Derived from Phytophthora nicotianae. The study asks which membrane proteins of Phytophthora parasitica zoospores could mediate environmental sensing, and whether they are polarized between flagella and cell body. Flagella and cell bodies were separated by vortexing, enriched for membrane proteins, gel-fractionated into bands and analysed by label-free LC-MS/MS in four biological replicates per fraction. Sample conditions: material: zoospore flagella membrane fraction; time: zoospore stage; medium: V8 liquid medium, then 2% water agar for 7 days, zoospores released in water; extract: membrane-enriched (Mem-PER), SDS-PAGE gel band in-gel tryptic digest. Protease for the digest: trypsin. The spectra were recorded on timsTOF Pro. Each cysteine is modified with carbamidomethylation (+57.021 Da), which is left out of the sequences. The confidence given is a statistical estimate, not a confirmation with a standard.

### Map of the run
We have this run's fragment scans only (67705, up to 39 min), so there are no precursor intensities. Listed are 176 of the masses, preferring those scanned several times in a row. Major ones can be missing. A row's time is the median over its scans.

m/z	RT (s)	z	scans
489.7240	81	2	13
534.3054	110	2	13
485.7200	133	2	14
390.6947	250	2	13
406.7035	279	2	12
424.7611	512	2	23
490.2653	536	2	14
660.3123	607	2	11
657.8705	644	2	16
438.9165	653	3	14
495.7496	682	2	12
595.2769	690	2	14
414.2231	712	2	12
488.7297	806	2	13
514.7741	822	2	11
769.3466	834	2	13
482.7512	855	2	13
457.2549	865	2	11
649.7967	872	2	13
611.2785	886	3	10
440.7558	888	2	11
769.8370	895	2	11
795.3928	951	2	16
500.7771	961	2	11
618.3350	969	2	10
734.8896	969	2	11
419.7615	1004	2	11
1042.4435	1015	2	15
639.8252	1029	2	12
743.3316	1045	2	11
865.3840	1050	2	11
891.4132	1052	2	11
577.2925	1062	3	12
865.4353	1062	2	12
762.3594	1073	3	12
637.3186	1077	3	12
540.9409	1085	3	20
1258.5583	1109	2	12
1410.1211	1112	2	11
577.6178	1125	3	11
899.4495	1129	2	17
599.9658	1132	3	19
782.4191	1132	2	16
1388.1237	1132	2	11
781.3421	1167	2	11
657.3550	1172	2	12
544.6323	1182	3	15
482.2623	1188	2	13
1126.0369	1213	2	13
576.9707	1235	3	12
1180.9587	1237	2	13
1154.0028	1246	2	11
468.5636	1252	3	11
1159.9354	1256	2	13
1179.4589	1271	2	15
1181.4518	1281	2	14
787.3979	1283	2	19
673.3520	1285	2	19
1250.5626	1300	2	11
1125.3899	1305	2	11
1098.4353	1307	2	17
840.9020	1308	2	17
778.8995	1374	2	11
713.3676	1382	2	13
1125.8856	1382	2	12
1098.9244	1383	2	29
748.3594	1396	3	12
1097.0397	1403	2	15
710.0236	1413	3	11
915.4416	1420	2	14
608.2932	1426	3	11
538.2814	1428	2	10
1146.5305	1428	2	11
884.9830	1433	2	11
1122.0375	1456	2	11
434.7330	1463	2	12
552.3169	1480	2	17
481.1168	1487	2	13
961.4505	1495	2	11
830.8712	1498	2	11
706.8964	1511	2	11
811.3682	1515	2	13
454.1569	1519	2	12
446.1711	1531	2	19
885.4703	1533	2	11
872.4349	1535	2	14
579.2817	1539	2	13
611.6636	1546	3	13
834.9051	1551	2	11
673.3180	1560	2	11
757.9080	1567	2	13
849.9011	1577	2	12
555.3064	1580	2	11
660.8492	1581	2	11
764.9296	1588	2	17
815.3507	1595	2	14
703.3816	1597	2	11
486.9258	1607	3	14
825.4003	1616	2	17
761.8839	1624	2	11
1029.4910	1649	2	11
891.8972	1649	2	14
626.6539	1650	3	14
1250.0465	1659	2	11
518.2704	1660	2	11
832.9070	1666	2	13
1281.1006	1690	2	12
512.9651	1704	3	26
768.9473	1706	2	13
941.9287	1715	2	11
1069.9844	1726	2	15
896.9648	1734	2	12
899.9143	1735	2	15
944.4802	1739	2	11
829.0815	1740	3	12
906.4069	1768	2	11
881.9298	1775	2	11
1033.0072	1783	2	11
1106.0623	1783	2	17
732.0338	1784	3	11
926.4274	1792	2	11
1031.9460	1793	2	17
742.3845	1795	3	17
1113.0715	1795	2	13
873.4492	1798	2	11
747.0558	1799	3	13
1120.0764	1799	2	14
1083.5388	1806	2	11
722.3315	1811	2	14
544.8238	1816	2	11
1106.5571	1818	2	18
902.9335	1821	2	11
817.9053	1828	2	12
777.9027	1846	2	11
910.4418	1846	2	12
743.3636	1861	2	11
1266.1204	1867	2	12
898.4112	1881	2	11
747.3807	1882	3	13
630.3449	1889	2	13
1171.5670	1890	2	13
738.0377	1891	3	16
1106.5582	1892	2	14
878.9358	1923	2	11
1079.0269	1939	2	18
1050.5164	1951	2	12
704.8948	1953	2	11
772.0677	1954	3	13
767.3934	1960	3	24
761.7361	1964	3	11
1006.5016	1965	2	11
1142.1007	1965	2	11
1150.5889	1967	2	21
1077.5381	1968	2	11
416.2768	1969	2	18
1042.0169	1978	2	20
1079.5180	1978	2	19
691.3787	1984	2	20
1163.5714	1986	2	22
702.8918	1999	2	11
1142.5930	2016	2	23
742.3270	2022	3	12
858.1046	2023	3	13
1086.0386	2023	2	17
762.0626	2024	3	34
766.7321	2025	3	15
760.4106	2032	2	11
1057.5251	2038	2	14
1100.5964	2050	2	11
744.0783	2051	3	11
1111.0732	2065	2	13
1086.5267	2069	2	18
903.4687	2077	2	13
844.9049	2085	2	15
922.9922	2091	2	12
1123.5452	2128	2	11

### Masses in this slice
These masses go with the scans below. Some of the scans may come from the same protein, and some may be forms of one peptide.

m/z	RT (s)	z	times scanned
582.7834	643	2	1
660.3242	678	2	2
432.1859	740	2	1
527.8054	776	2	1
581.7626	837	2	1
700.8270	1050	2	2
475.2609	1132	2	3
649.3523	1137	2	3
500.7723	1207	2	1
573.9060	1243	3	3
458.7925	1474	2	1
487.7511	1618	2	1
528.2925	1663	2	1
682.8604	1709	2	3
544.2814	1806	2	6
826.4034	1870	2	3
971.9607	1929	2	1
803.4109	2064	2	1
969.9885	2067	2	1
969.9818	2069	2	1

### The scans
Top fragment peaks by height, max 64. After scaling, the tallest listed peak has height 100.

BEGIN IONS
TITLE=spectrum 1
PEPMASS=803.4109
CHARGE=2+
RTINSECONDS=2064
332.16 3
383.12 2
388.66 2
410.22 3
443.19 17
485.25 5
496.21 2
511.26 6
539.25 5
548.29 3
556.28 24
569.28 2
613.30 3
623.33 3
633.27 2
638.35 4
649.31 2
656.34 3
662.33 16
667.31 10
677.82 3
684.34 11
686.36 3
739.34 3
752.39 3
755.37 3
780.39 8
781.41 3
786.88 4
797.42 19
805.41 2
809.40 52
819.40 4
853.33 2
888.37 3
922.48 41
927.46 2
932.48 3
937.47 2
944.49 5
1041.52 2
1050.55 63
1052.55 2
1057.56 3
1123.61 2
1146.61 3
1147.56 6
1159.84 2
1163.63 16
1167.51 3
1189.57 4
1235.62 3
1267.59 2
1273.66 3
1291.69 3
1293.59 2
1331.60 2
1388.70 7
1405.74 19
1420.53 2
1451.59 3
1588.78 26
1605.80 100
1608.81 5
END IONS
Best match: AENQLQIFNMELR (secure, 99%)
Protein: Clathrin heavy chain (L915_08423, W2GVQ7)
Identified fragments: 443.19 (b(4)+) | 539.25 (b(5)-NH3+) | 548.29 (y(4)+) | 556.28 (b(5)+) | 656.34 (a(6)+) | 662.33 (y(5)+) | 667.31 (b(6)-NH3+) | 684.34 (b(6)+) | 780.39 (b(7)-NH3+) | 797.42 (b(7)+) | 809.40 (y(6)+) | 922.48 (y(7)+) | 927.46 (b(8)-NH3+) | 944.49 (b(8)+) | 1041.52 (b(9)-NH3+) | 1050.55 (y(8)+) | 1146.61 (y(9)-NH3+) | 1163.63 (y(9)+) | 1189.57 (b(10)+) | 1273.66 (y(10)-H2O+) | 1291.69 (y(10)+) | 1388.70 (y(11)-NH3+) | 1405.74 (y(11)+)

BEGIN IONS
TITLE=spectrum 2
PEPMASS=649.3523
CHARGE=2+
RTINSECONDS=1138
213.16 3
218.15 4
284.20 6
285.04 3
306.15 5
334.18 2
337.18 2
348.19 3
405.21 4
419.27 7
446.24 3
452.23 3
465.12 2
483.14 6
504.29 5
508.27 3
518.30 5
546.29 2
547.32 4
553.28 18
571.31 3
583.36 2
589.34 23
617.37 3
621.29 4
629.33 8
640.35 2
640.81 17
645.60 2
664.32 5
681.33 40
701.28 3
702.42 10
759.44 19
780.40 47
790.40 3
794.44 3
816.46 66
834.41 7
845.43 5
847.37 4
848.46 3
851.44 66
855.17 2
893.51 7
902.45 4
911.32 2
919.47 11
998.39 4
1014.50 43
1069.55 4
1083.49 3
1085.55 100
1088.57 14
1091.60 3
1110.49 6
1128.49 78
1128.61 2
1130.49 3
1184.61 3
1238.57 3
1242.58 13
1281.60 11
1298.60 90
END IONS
Best match: IVAYAVQTNYR (secure, 99%)
Protein: Clathrin heavy chain (L915_08423, W2GVQ7)
Identified fragments: 213.16 (b(2)+) | 284.20 (b(3)+) | 306.15 (internal AYA) | 334.18 (internal VAY) | 452.23 (y(3)+) | 518.30 (b(5)+) | 553.28 (y(4)+) | 617.37 (b(6)+) | 640.35 (prec-H2O++) | 681.33 (y(5)+) | 780.40 (y(6)+) | 834.41 (y(7)-NH3+) | 851.44 (y(7)+) | 1014.50 (y(8)+) | 1085.55 (y(9)+) | 1184.61 (y(10)+)

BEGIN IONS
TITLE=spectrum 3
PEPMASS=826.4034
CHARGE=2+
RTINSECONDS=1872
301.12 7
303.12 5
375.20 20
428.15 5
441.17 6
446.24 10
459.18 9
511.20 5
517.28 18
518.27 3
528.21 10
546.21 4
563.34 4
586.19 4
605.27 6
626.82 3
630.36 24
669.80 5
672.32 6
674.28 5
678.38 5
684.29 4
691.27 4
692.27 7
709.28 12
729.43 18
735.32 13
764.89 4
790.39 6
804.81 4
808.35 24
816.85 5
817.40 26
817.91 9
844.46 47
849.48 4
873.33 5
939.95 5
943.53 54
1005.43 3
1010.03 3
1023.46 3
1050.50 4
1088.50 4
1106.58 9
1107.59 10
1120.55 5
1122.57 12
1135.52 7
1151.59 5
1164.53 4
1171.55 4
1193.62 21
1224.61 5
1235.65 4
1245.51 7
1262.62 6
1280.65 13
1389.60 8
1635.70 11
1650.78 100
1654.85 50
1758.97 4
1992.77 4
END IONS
Best match: ANDASSYVDVIAAAER (secure, 99%)
Protein: Clathrin heavy chain (L915_08423, W2GVQ7)
Identified fragments: 301.12 (b(3)+) | 375.20 (y(3)+) | 441.17 (b(5)-H2O+) | 446.24 (y(4)+) | 459.18 (b(5)+) | 517.28 (y(5)+) | 528.21 (b(6)-H2O+) | 630.36 (y(6)+) | 691.27 (b(7)-H2O+) | 709.28 (b(7)+) | 729.43 (y(7)+) | 808.35 (b(8)+) | 817.40 (prec-H2O++) | 844.46 (y(8)+) | 943.53 (y(9)+) | 1005.43 (b(10)-NH3+) | 1106.58 (y(10)+) | 1107.59 (y(10)+ iso1) | 1135.52 (b(11)+) | 1193.62 (y(11)+) | 1280.65 (y(12)+)

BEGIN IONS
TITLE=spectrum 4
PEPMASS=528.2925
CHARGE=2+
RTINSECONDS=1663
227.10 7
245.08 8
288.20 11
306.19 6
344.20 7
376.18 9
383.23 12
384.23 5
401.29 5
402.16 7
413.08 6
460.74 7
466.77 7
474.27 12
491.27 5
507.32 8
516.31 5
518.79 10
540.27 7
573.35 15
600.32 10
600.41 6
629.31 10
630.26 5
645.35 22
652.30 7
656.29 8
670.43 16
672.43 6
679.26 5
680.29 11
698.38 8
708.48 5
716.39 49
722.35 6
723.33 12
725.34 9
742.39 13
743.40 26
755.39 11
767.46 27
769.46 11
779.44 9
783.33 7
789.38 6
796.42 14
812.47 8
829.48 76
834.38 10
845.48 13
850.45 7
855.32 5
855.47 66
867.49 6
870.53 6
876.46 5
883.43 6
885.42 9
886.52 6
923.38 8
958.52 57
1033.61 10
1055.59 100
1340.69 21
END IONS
Best match: PELAEDILR (secure, 99%)
Protein: Clathrin heavy chain (L915_08423, W2GVQ7)
Identified fragments: 227.10 (b(2)+) | 288.20 (y(2)+) | 401.29 (y(3)+) | 516.31 (y(4)+) | 540.27 (b(5)+) | 645.35 (y(5)+) | 698.38 (y(6)-H2O+) | 716.39 (y(6)+) | 829.48 (y(7)+) | 958.52 (y(8)+)

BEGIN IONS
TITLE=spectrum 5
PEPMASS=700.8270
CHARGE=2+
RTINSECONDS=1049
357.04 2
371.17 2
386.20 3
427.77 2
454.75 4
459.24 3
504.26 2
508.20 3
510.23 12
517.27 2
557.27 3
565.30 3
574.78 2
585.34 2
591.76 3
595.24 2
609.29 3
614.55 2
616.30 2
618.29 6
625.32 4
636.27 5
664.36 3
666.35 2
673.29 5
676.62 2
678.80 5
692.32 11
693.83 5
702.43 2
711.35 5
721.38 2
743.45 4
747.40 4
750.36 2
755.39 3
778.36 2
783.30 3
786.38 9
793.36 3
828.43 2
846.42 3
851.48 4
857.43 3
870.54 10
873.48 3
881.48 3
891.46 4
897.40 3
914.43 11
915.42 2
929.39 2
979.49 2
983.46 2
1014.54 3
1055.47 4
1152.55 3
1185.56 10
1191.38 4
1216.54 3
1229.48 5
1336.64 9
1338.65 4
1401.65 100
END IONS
Best match: IAGNMQLYSM[+15.9949]EK (probable, 90%)
Protein: Clathrin heavy chain (L915_08423, W2GVQ7)
Identified fragments: 510.23 (y(4)+) | 609.29 (y(5)-CH4SO+) | 673.29 (y(5)+) | 692.32 (prec-NH3++) | 711.35 (b(7)-NH3+) | 786.38 (y(6)+) | 891.46 (b(8)+) | 897.40 (y(7)-NH3+) | 914.43 (y(7)+) | 1152.55 (y(10)-CH4SO+) | 1216.54 (y(10)+)

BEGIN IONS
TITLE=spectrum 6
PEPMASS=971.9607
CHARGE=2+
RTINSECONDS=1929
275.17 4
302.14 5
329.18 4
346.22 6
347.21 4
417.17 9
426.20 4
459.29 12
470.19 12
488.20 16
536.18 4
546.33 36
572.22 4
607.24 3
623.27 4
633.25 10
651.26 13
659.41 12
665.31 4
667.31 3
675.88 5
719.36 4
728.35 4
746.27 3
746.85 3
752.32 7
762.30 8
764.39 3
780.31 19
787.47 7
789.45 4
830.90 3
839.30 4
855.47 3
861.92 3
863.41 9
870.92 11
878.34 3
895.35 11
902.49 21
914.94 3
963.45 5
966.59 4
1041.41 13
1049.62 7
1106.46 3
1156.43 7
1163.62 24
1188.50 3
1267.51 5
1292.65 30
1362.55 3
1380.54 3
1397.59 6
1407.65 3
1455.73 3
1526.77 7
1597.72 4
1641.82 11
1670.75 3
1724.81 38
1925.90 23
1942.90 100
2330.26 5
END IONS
Best match: DSVDAYENFDQISLAQK (secure, 99%)
Protein: Clathrin heavy chain (L915_08423, W2GVQ7)
Identified fragments: 275.17 (y(2)+) | 329.18 (y(3)-NH3+) | 417.17 (b(4)+) | 459.29 (y(4)+) | 470.19 (b(5)-H2O+) | 488.20 (b(5)+) | 546.33 (y(5)+) | 623.27 (a(6)+) | 633.25 (b(6)-H2O+) | 651.26 (b(6)+) | 659.41 (y(6)+) | 719.36 (y(12)-H2O++) | 728.35 (y(12)++) | 752.32 (a(7)+) | 762.30 (b(7)-H2O+) | 780.31 (b(7)+) | 787.47 (y(7)+) | 861.92 (y(15)-H2O++) | 870.92 (y(15)++) | 902.49 (y(8)+) | 963.45 (prec-NH3++) | 1041.41 (b(9)+) | 1156.43 (b(10)+) | 1163.62 (y(10)+) | 1292.65 (y(11)+) | 1380.54 (b(12)-NH3+) | 1397.59 (b(12)+) | 1455.73 (y(12)+) | 1526.77 (y(13)+) | 1597.72 (b(14)+) | 1942.90 (prec+)

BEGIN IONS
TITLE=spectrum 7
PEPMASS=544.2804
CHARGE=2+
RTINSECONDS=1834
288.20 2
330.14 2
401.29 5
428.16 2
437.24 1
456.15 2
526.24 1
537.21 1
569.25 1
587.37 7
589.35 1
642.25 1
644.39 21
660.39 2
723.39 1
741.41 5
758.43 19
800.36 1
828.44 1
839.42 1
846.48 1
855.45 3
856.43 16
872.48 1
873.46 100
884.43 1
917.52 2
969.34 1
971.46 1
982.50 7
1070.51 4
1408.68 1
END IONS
Best match: unknown

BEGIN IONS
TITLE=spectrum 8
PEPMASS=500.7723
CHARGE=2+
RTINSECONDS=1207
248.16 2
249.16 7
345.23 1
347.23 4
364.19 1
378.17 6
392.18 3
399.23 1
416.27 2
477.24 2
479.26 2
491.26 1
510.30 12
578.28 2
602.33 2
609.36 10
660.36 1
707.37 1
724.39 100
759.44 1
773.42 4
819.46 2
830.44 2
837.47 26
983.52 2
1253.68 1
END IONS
Best match: YIDVYVTK (secure, 99%)
Protein: Clathrin heavy chain (L915_08423, W2GVQ7)
Identified fragments: 248.16 (y(2)+) | 249.16 (a(2)+) | 347.23 (y(3)+) | 364.19 (a(3)+) | 378.17 (internal DVY) | 392.18 (b(3)+) | 477.24 (internal DVYV) | 491.26 (b(4)+) | 510.30 (y(4)+) | 609.36 (y(5)+) | 707.37 (y(6)-NH3+) | 724.39 (y(6)+) | 819.46 (y(7)-H2O+) | 837.47 (y(7)+)

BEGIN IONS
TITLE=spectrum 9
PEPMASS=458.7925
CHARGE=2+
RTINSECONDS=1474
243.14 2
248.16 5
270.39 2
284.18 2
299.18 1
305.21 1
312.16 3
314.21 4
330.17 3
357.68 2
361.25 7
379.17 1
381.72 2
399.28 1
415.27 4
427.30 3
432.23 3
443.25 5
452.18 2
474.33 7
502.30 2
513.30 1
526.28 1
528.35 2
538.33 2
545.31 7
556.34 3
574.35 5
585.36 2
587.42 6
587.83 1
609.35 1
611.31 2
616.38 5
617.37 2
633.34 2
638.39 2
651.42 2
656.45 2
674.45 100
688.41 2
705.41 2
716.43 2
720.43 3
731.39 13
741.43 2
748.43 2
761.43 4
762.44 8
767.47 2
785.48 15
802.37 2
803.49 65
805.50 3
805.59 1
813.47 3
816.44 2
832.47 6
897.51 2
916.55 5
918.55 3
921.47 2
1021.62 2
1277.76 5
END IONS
Best match: LESLLITK (secure, 99%)
Protein: Eukaryotic translation initiation factor 3 subunit H (AM587_10016735, A0A0W8C0U0)
Identified fragments: 243.14 (b(2)+) | 248.16 (y(2)+) | 312.16 (b(3)-H2O+) | 314.21 (internal SLL) | 330.17 (b(3)+) | 361.25 (y(3)+) | 427.30 (internal SLLI) | 443.25 (b(4)+) | 474.33 (y(4)+) | 528.35 (a(5)+) | 538.33 (b(5)-H2O+) | 556.34 (b(5)+) | 587.42 (y(5)+) | 651.42 (b(6)-H2O+) | 656.45 (y(6)-H2O+) | 674.45 (y(6)+) | 785.48 (y(7)-H2O+) | 803.49 (y(7)+)

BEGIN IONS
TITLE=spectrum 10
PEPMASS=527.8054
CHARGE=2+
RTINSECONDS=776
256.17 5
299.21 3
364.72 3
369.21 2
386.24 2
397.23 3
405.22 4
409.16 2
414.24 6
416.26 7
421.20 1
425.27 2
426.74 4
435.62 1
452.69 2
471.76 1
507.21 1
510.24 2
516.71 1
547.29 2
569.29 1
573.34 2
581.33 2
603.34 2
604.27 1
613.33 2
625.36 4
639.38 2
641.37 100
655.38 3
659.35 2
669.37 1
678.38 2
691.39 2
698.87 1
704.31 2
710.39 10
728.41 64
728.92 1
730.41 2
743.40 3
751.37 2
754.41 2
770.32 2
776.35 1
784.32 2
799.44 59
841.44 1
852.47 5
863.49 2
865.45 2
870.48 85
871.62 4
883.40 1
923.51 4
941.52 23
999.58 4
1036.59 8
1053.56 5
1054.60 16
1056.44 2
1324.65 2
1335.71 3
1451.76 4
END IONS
Best match: LAAASPQGALR (secure, 99%)
Protein: Clathrin heavy chain (L915_08423, W2GVQ7)
Identified fragments: 256.17 (b(3)+) | 386.24 (a(5)+) | 414.24 (b(5)+) | 416.26 (y(4)+) | 426.74 (y(9)-H2O++) | 641.37 (y(6)+) | 728.41 (y(7)+) | 799.44 (y(8)+) | 852.47 (y(9)-H2O+) | 870.48 (y(9)+) | 923.51 (y(10)-H2O+) | 941.52 (y(10)+) | 1054.60 (prec+)

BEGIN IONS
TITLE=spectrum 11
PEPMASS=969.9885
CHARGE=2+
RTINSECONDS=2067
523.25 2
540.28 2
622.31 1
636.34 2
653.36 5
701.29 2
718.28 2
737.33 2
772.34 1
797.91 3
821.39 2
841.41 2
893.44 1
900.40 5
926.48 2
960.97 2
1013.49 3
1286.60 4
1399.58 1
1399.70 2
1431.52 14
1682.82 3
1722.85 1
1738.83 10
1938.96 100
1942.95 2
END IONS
Best match: SLGPNAICLIYDSAETSK (probable, 90%)
Protein: Eukaryotic translation initiation factor 3 subunit H (AM587_10016735, A0A0W8C0U0)
Identified fragments: 523.25 (b(6)-NH3+) | 540.28 (b(6)+) | 622.31 (y(6)+) | 636.34 (b(7)-NH3+) | 653.36 (b(7)+) | 737.33 (y(7)+) | 841.41 (y(15)++) | 900.40 (y(8)+) | 926.48 (b(9)+) | 960.97 (prec-H2O++) | 1013.49 (y(9)+) | 1286.60 (y(11)+) | 1399.70 (y(12)+) | 1738.83 (y(16)+) | 1938.96 (prec+)

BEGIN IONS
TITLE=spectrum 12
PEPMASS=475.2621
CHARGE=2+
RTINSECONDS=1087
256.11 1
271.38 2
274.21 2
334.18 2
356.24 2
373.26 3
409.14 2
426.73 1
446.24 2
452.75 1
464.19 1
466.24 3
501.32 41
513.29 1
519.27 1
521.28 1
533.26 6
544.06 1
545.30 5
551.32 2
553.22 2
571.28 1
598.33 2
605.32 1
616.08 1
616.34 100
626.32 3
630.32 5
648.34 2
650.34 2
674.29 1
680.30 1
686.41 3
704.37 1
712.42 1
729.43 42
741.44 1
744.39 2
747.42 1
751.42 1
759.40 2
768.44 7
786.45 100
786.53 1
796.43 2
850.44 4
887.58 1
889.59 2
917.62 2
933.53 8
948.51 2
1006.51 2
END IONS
Best match: YGIDGAVVR (secure, 99%)
Protein: PH domain-containing protein (AM587_10015915, W2J6B4)
Identified fragments: 334.18 (b(3)+) | 373.26 (y(3)+) | 501.32 (y(5)+) | 598.33 (y(6)-H2O+) | 616.34 (y(6)+) | 729.43 (y(7)+) | 768.44 (y(8)-H2O+) | 786.45 (y(8)+)

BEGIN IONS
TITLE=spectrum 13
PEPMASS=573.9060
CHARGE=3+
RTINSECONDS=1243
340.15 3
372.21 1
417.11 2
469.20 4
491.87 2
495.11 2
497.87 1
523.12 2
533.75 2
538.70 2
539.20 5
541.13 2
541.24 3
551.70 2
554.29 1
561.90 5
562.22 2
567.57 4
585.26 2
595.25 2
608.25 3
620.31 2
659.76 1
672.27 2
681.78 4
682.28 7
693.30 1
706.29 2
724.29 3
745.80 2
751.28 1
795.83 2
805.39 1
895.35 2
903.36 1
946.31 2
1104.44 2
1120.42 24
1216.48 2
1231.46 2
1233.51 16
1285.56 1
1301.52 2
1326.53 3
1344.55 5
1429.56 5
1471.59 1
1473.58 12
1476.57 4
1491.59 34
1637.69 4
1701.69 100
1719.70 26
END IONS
Best match: none found

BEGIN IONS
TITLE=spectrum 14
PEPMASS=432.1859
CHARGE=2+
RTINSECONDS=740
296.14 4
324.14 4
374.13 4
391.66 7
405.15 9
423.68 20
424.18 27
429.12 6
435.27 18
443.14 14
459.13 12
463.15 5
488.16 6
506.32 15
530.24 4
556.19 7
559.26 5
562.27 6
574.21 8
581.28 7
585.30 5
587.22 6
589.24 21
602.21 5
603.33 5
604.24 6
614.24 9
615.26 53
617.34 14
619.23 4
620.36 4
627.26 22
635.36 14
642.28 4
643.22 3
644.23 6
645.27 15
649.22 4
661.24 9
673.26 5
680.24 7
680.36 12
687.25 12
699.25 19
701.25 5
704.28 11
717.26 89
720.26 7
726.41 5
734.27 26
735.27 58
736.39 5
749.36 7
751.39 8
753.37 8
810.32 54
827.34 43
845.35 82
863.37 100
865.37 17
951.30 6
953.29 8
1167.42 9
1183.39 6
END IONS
Best match: unassigned

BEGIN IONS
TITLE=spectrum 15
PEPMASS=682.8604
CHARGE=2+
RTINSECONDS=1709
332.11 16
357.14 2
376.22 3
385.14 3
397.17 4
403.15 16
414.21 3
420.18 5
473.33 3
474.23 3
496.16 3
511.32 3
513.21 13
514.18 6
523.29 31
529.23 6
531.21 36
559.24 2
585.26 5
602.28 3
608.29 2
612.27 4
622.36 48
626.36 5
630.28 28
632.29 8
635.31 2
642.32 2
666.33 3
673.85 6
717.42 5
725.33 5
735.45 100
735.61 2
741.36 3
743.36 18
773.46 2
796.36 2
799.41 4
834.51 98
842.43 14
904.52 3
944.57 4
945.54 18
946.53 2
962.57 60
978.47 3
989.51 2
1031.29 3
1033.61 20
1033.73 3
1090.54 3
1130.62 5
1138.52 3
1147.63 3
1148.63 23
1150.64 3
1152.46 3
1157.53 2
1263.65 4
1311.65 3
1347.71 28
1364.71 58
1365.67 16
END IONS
Best match: TDDAQVLVFAGTK (secure, 99%)
Protein: Clathrin heavy chain (L915_08423, W2GVQ7)
Identified fragments: 332.11 (b(3)+) | 376.22 (y(4)+) | 385.14 (b(4)-H2O+) | 403.15 (b(4)+) | 514.18 (b(5)-NH3+) | 523.29 (y(5)+) | 531.21 (b(5)+) | 602.28 (a(6)+) | 612.27 (b(6)-H2O+) | 622.36 (y(6)+) | 630.28 (b(6)+) | 673.85 (prec-H2O++) | 717.42 (y(7)-H2O+) | 735.45 (y(7)+) | 743.36 (b(7)+) | 834.51 (y(8)+) | 842.43 (b(8)+) | 944.57 (y(9)-H2O+) | 945.54 (y(9)-NH3+) | 962.57 (y(9)+) | 1033.61 (y(10)+) | 1130.62 (y(11)-H2O+) | 1148.63 (y(11)+) | 1364.71 (prec+)

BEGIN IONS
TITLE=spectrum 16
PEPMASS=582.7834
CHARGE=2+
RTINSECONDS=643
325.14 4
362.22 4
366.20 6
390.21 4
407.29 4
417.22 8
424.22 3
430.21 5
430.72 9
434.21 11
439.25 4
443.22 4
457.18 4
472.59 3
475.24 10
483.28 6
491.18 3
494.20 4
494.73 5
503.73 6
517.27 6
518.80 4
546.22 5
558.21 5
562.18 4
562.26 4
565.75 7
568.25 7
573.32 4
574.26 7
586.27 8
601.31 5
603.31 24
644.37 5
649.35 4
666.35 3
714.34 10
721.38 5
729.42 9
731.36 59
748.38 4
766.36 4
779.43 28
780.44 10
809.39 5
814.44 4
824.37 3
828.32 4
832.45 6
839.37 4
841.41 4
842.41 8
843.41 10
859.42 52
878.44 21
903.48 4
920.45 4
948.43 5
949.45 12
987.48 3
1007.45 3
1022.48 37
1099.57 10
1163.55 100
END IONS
Best match: AAYQQWQNR (secure, 99%)
Protein: Eukaryotic translation initiation factor 3 subunit H (AM587_10016735, A0A0W8C0U0)
Identified fragments: 417.22 (y(3)+) | 430.21 (y(6)++) | 434.21 (b(4)+) | 562.26 (b(5)+) | 574.26 (prec-NH3++) | 586.27 (y(4)-NH3+) | 603.31 (y(4)+) | 714.34 (y(5)-NH3+) | 731.36 (y(5)+) | 859.42 (y(6)+) | 1022.48 (y(7)+)

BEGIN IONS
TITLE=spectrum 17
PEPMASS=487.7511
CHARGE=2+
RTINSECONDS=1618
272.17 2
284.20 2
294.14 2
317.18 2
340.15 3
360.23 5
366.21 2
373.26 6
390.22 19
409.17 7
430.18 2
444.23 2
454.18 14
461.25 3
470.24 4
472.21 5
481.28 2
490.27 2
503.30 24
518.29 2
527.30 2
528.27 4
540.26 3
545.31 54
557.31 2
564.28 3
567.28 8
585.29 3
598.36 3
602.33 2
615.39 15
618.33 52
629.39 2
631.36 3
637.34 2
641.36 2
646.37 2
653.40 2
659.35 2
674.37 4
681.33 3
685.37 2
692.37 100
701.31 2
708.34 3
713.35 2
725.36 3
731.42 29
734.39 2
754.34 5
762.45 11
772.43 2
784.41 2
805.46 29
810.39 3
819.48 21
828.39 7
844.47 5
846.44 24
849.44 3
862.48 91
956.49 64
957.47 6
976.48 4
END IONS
Best match: QDLDLWGK (secure, 99%)
Protein: Clathrin heavy chain (L915_08423, W2GVQ7)
Identified fragments: 340.15 (b(3)-NH3+) | 366.21 (y(6)++) | 390.22 (y(3)+) | 503.30 (y(4)+) | 567.28 (b(5)-H2O+) | 585.29 (b(5)+) | 618.33 (y(5)+) | 731.42 (y(6)+) | 754.34 (b(6)-NH3+) | 810.39 (b(7)-H2O+) | 828.39 (b(7)+) | 846.44 (y(7)+)

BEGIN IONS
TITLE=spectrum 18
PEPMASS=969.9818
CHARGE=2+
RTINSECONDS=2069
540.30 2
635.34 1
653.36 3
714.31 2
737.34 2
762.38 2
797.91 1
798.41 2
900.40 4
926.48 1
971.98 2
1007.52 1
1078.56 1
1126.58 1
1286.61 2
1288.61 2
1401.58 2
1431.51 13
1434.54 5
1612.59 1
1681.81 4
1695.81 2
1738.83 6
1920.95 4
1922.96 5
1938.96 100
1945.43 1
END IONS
Same precursor as scan 11 and at about the same time. Recurring here: that scan's b(7)+, b(9)+, y(7)+, y(8)+, y(11)+ and y(16)+.
Best match: SLGPNAICLIYDSAETSK (probable, 90%)
Protein: Eukaryotic translation initiation factor 3 subunit H (AM587_10016735, A0A0W8C0U0)
Identified fragments: 653.36 (b(7)+) | 737.34 (y(7)+) | 900.40 (y(8)+) | 926.48 (b(9)+) | 1126.58 (y(10)+) | 1286.61 (y(11)+) | 1681.81 (y(15)+) | 1738.83 (y(16)+) | 1938.96 (prec+)

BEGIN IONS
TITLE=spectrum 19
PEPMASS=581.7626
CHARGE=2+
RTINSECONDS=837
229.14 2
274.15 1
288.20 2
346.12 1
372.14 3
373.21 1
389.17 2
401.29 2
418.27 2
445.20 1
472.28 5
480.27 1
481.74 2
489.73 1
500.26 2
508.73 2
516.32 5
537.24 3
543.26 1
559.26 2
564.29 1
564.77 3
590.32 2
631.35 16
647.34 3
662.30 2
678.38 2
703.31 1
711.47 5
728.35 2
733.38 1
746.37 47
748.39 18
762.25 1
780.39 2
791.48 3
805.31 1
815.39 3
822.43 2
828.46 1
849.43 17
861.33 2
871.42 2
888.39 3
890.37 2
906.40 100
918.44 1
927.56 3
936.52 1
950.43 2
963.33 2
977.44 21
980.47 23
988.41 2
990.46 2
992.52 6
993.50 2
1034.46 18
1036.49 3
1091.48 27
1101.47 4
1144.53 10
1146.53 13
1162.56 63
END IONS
Best match: AGGACDDDLIR (secure, 99%)
Protein: Clathrin heavy chain (L915_08423, W2GVQ7)
Identified fragments: 288.20 (y(2)+) | 346.12 (internal GGAC) | 401.29 (y(3)+) | 445.20 (y(7)-NH3++) | 508.73 (y(9)-H2O++) | 516.32 (y(4)+) | 537.24 (y(10)-H2O++) | 631.35 (y(5)+) | 728.35 (y(6)-H2O+) | 746.37 (y(6)+) | 762.25 (b(8)+) | 888.39 (y(7)-H2O+) | 906.40 (y(7)+) | 977.44 (y(8)+) | 988.41 (b(10)+) | 1034.46 (y(9)+) | 1091.48 (y(10)+)

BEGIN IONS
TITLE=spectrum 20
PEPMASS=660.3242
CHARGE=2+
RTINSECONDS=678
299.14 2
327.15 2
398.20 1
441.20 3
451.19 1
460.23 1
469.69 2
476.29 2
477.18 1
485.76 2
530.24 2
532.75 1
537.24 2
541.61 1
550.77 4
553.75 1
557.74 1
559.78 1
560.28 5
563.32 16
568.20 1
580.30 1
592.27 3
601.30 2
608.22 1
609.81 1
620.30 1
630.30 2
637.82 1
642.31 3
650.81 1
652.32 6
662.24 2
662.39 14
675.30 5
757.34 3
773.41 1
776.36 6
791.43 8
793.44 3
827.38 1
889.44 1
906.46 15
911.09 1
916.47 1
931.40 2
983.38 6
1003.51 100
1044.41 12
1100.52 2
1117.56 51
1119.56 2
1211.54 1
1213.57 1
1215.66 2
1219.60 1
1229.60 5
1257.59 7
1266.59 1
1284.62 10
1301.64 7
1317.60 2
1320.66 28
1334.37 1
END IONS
Best match: TTNPDEVSTTVR (secure, 99%)
Protein: Clathrin heavy chain (L915_08423, W2GVQ7)
Identified fragments: 299.14 (b(3)-H2O+) | 476.29 (y(4)+) | 550.77 (y(10)-NH3++) | 563.32 (y(5)+) | 601.30 (y(11)-NH3++) | 609.81 (y(11)++) | 662.39 (y(6)+) | 757.34 (b(7)+) | 773.41 (y(7)-H2O+) | 791.43 (y(7)+) | 889.44 (y(8)-NH3+) | 906.46 (y(8)+) | 1003.51 (y(9)+) | 1100.52 (y(10)-NH3+) | 1117.56 (y(10)+)

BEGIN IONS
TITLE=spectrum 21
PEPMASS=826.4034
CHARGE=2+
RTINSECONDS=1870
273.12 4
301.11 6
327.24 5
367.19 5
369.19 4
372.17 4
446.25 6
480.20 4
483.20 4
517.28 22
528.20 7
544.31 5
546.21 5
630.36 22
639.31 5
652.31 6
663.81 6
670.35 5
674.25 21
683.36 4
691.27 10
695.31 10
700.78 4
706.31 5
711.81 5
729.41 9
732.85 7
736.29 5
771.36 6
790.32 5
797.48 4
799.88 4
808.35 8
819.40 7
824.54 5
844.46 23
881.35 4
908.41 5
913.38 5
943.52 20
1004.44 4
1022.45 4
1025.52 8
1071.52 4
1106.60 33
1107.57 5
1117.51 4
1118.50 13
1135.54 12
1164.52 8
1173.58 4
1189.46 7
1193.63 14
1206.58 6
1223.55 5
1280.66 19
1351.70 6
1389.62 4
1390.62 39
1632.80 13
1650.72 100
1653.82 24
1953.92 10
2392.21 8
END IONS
The same precursor as scan 3 and at about the same time. Shared peaks include that scan's y(4)+, y(5)+, y(6)+, y(8)+, y(9)+, y(10)+, y(11)+ and y(12)+.
Best match: ANDASSYVDVIAAAER (secure, 99%)
Protein: Clathrin heavy chain (L915_08423, W2GVQ7)
Identified fragments: 273.12 (a(3)+) | 301.11 (b(3)+) | 446.25 (y(4)+) | 517.28 (y(5)+) | 528.20 (b(6)-H2O+) | 546.21 (b(6)+) | 630.36 (y(6)+) | 691.27 (b(7)-H2O+) | 729.41 (y(7)+) | 808.35 (b(8)+) | 844.46 (y(8)+) | 943.52 (y(9)+) | 1004.44 (b(10)-H2O+) | 1022.45 (b(10)+) | 1106.60 (y(10)+) | 1117.51 (b(11)-H2O+) | 1118.50 (b(11)-NH3+) | 1135.54 (b(11)+) | 1193.63 (y(11)+) | 1206.58 (b(12)+) | 1280.66 (y(12)+) | 1351.70 (y(13)+)

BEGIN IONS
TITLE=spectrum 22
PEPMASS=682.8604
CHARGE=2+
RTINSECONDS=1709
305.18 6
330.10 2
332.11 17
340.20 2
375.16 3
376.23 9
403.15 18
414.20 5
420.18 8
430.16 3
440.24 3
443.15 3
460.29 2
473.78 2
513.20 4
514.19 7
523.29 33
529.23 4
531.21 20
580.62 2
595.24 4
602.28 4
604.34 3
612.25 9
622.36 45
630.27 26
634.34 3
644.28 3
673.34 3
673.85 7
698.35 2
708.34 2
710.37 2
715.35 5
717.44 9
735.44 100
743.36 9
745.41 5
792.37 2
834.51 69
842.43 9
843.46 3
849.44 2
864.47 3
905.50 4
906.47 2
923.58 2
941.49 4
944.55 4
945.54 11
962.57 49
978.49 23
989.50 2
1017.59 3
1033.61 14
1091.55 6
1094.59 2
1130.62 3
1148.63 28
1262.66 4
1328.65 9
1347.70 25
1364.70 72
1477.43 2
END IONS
The same precursor as scan 15 and at about the same time. The peaks in common include scan 15's b(8)+, y(5)+, y(6)+, y(7)+, y(8)+, y(9)+, y(10)+ and y(11)+.
Best match: TDDAQVLVFAGTK (secure, 99%)
Protein: Clathrin heavy chain (L915_08423, W2GVQ7)
Identified fragments: 305.18 (y(3)+) | 332.11 (b(3)+) | 403.15 (b(4)+) | 430.16 (internal DDAQ) | 513.20 (b(5)-H2O+) | 514.19 (b(5)-NH3+) | 523.29 (y(5)+) | 531.21 (b(5)+) | 602.28 (a(6)+) | 604.34 (y(6)-H2O+) | 622.36 (y(6)+) | 630.27 (b(6)+) | 673.85 (prec-H2O++) | 717.44 (y(7)-H2O+) | 735.44 (y(7)+) | 743.36 (b(7)+) | 834.51 (y(8)+) | 842.43 (b(8)+) | 944.55 (y(9)-H2O+) | 945.54 (y(9)-NH3+) | 962.57 (y(9)+) | 989.50 (b(9)+) | 1033.61 (y(10)+) | 1130.62 (y(11)-H2O+) | 1148.63 (y(11)+)

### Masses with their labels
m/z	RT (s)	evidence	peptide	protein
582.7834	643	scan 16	AAYQQWQNR	Eukaryotic translation initiation factor 3 subunit H (A0A0W8C0U0)
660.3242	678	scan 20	TTNPDEVSTTVR	Clathrin heavy chain (W2GVQ7)
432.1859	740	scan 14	unlabelled	-
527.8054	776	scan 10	LAAASPQGALR	Clathrin heavy chain (W2GVQ7)
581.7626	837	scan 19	AGGACDDDLIR	Clathrin heavy chain (W2GVQ7)
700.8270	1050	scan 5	IAGNMQLYSM[+15.9949]EK	Clathrin heavy chain (W2GVQ7)
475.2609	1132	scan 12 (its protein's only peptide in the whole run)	YGIDGAVVR	PH domain-containing protein (W2J6B4) (rests on one peptide)
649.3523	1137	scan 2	IVAYAVQTNYR	Clathrin heavy chain (W2GVQ7)
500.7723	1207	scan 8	YIDVYVTK	Clathrin heavy chain (W2GVQ7)
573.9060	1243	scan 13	unlabelled	-
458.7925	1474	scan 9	LESLLITK	Eukaryotic translation initiation factor 3 subunit H (A0A0W8C0U0)
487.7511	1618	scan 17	QDLDLWGK	Clathrin heavy chain (W2GVQ7)
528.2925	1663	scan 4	PELAEDILR	Clathrin heavy chain (W2GVQ7)
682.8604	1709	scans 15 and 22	TDDAQVLVFAGTK	Clathrin heavy chain (W2GVQ7)
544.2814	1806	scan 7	unlabelled	-
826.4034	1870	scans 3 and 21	ANDASSYVDVIAAAER	Clathrin heavy chain (W2GVQ7)
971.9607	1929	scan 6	DSVDAYENFDQISLAQK	Clathrin heavy chain (W2GVQ7)
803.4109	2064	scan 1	AENQLQIFNMELR	Clathrin heavy chain (W2GVQ7)
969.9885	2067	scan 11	SLGPNAICLIYDSAETSK	Eukaryotic translation initiation factor 3 subunit H (A0A0W8C0U0)
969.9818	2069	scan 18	SLGPNAICLIYDSAETSK	Eukaryotic translation initiation factor 3 subunit H (A0A0W8C0U0)

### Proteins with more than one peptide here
- Scans 1, 2, 3, 4, 5, 6, 8, 10, 15, 17, 19, 20, 21 and 22: 12 peptides of Clathrin heavy chain (L915_08423, W2GVQ7). These scans cover residues 84-96, 179-190, 212-224, 388-398, 506-516, 806-813, 930-940, 959-966, 996-1007, 1147-1162, 1497-1513 and 1562-1570 of its 1719 residues.
- Scans 9, 11, 16 and 18: 3 peptides of Eukaryotic translation initiation factor 3 subunit H (AM587_10016735, A0A0W8C0U0). These scans cover residues 185-202, 317-325 and 358-365 of its 395 residues.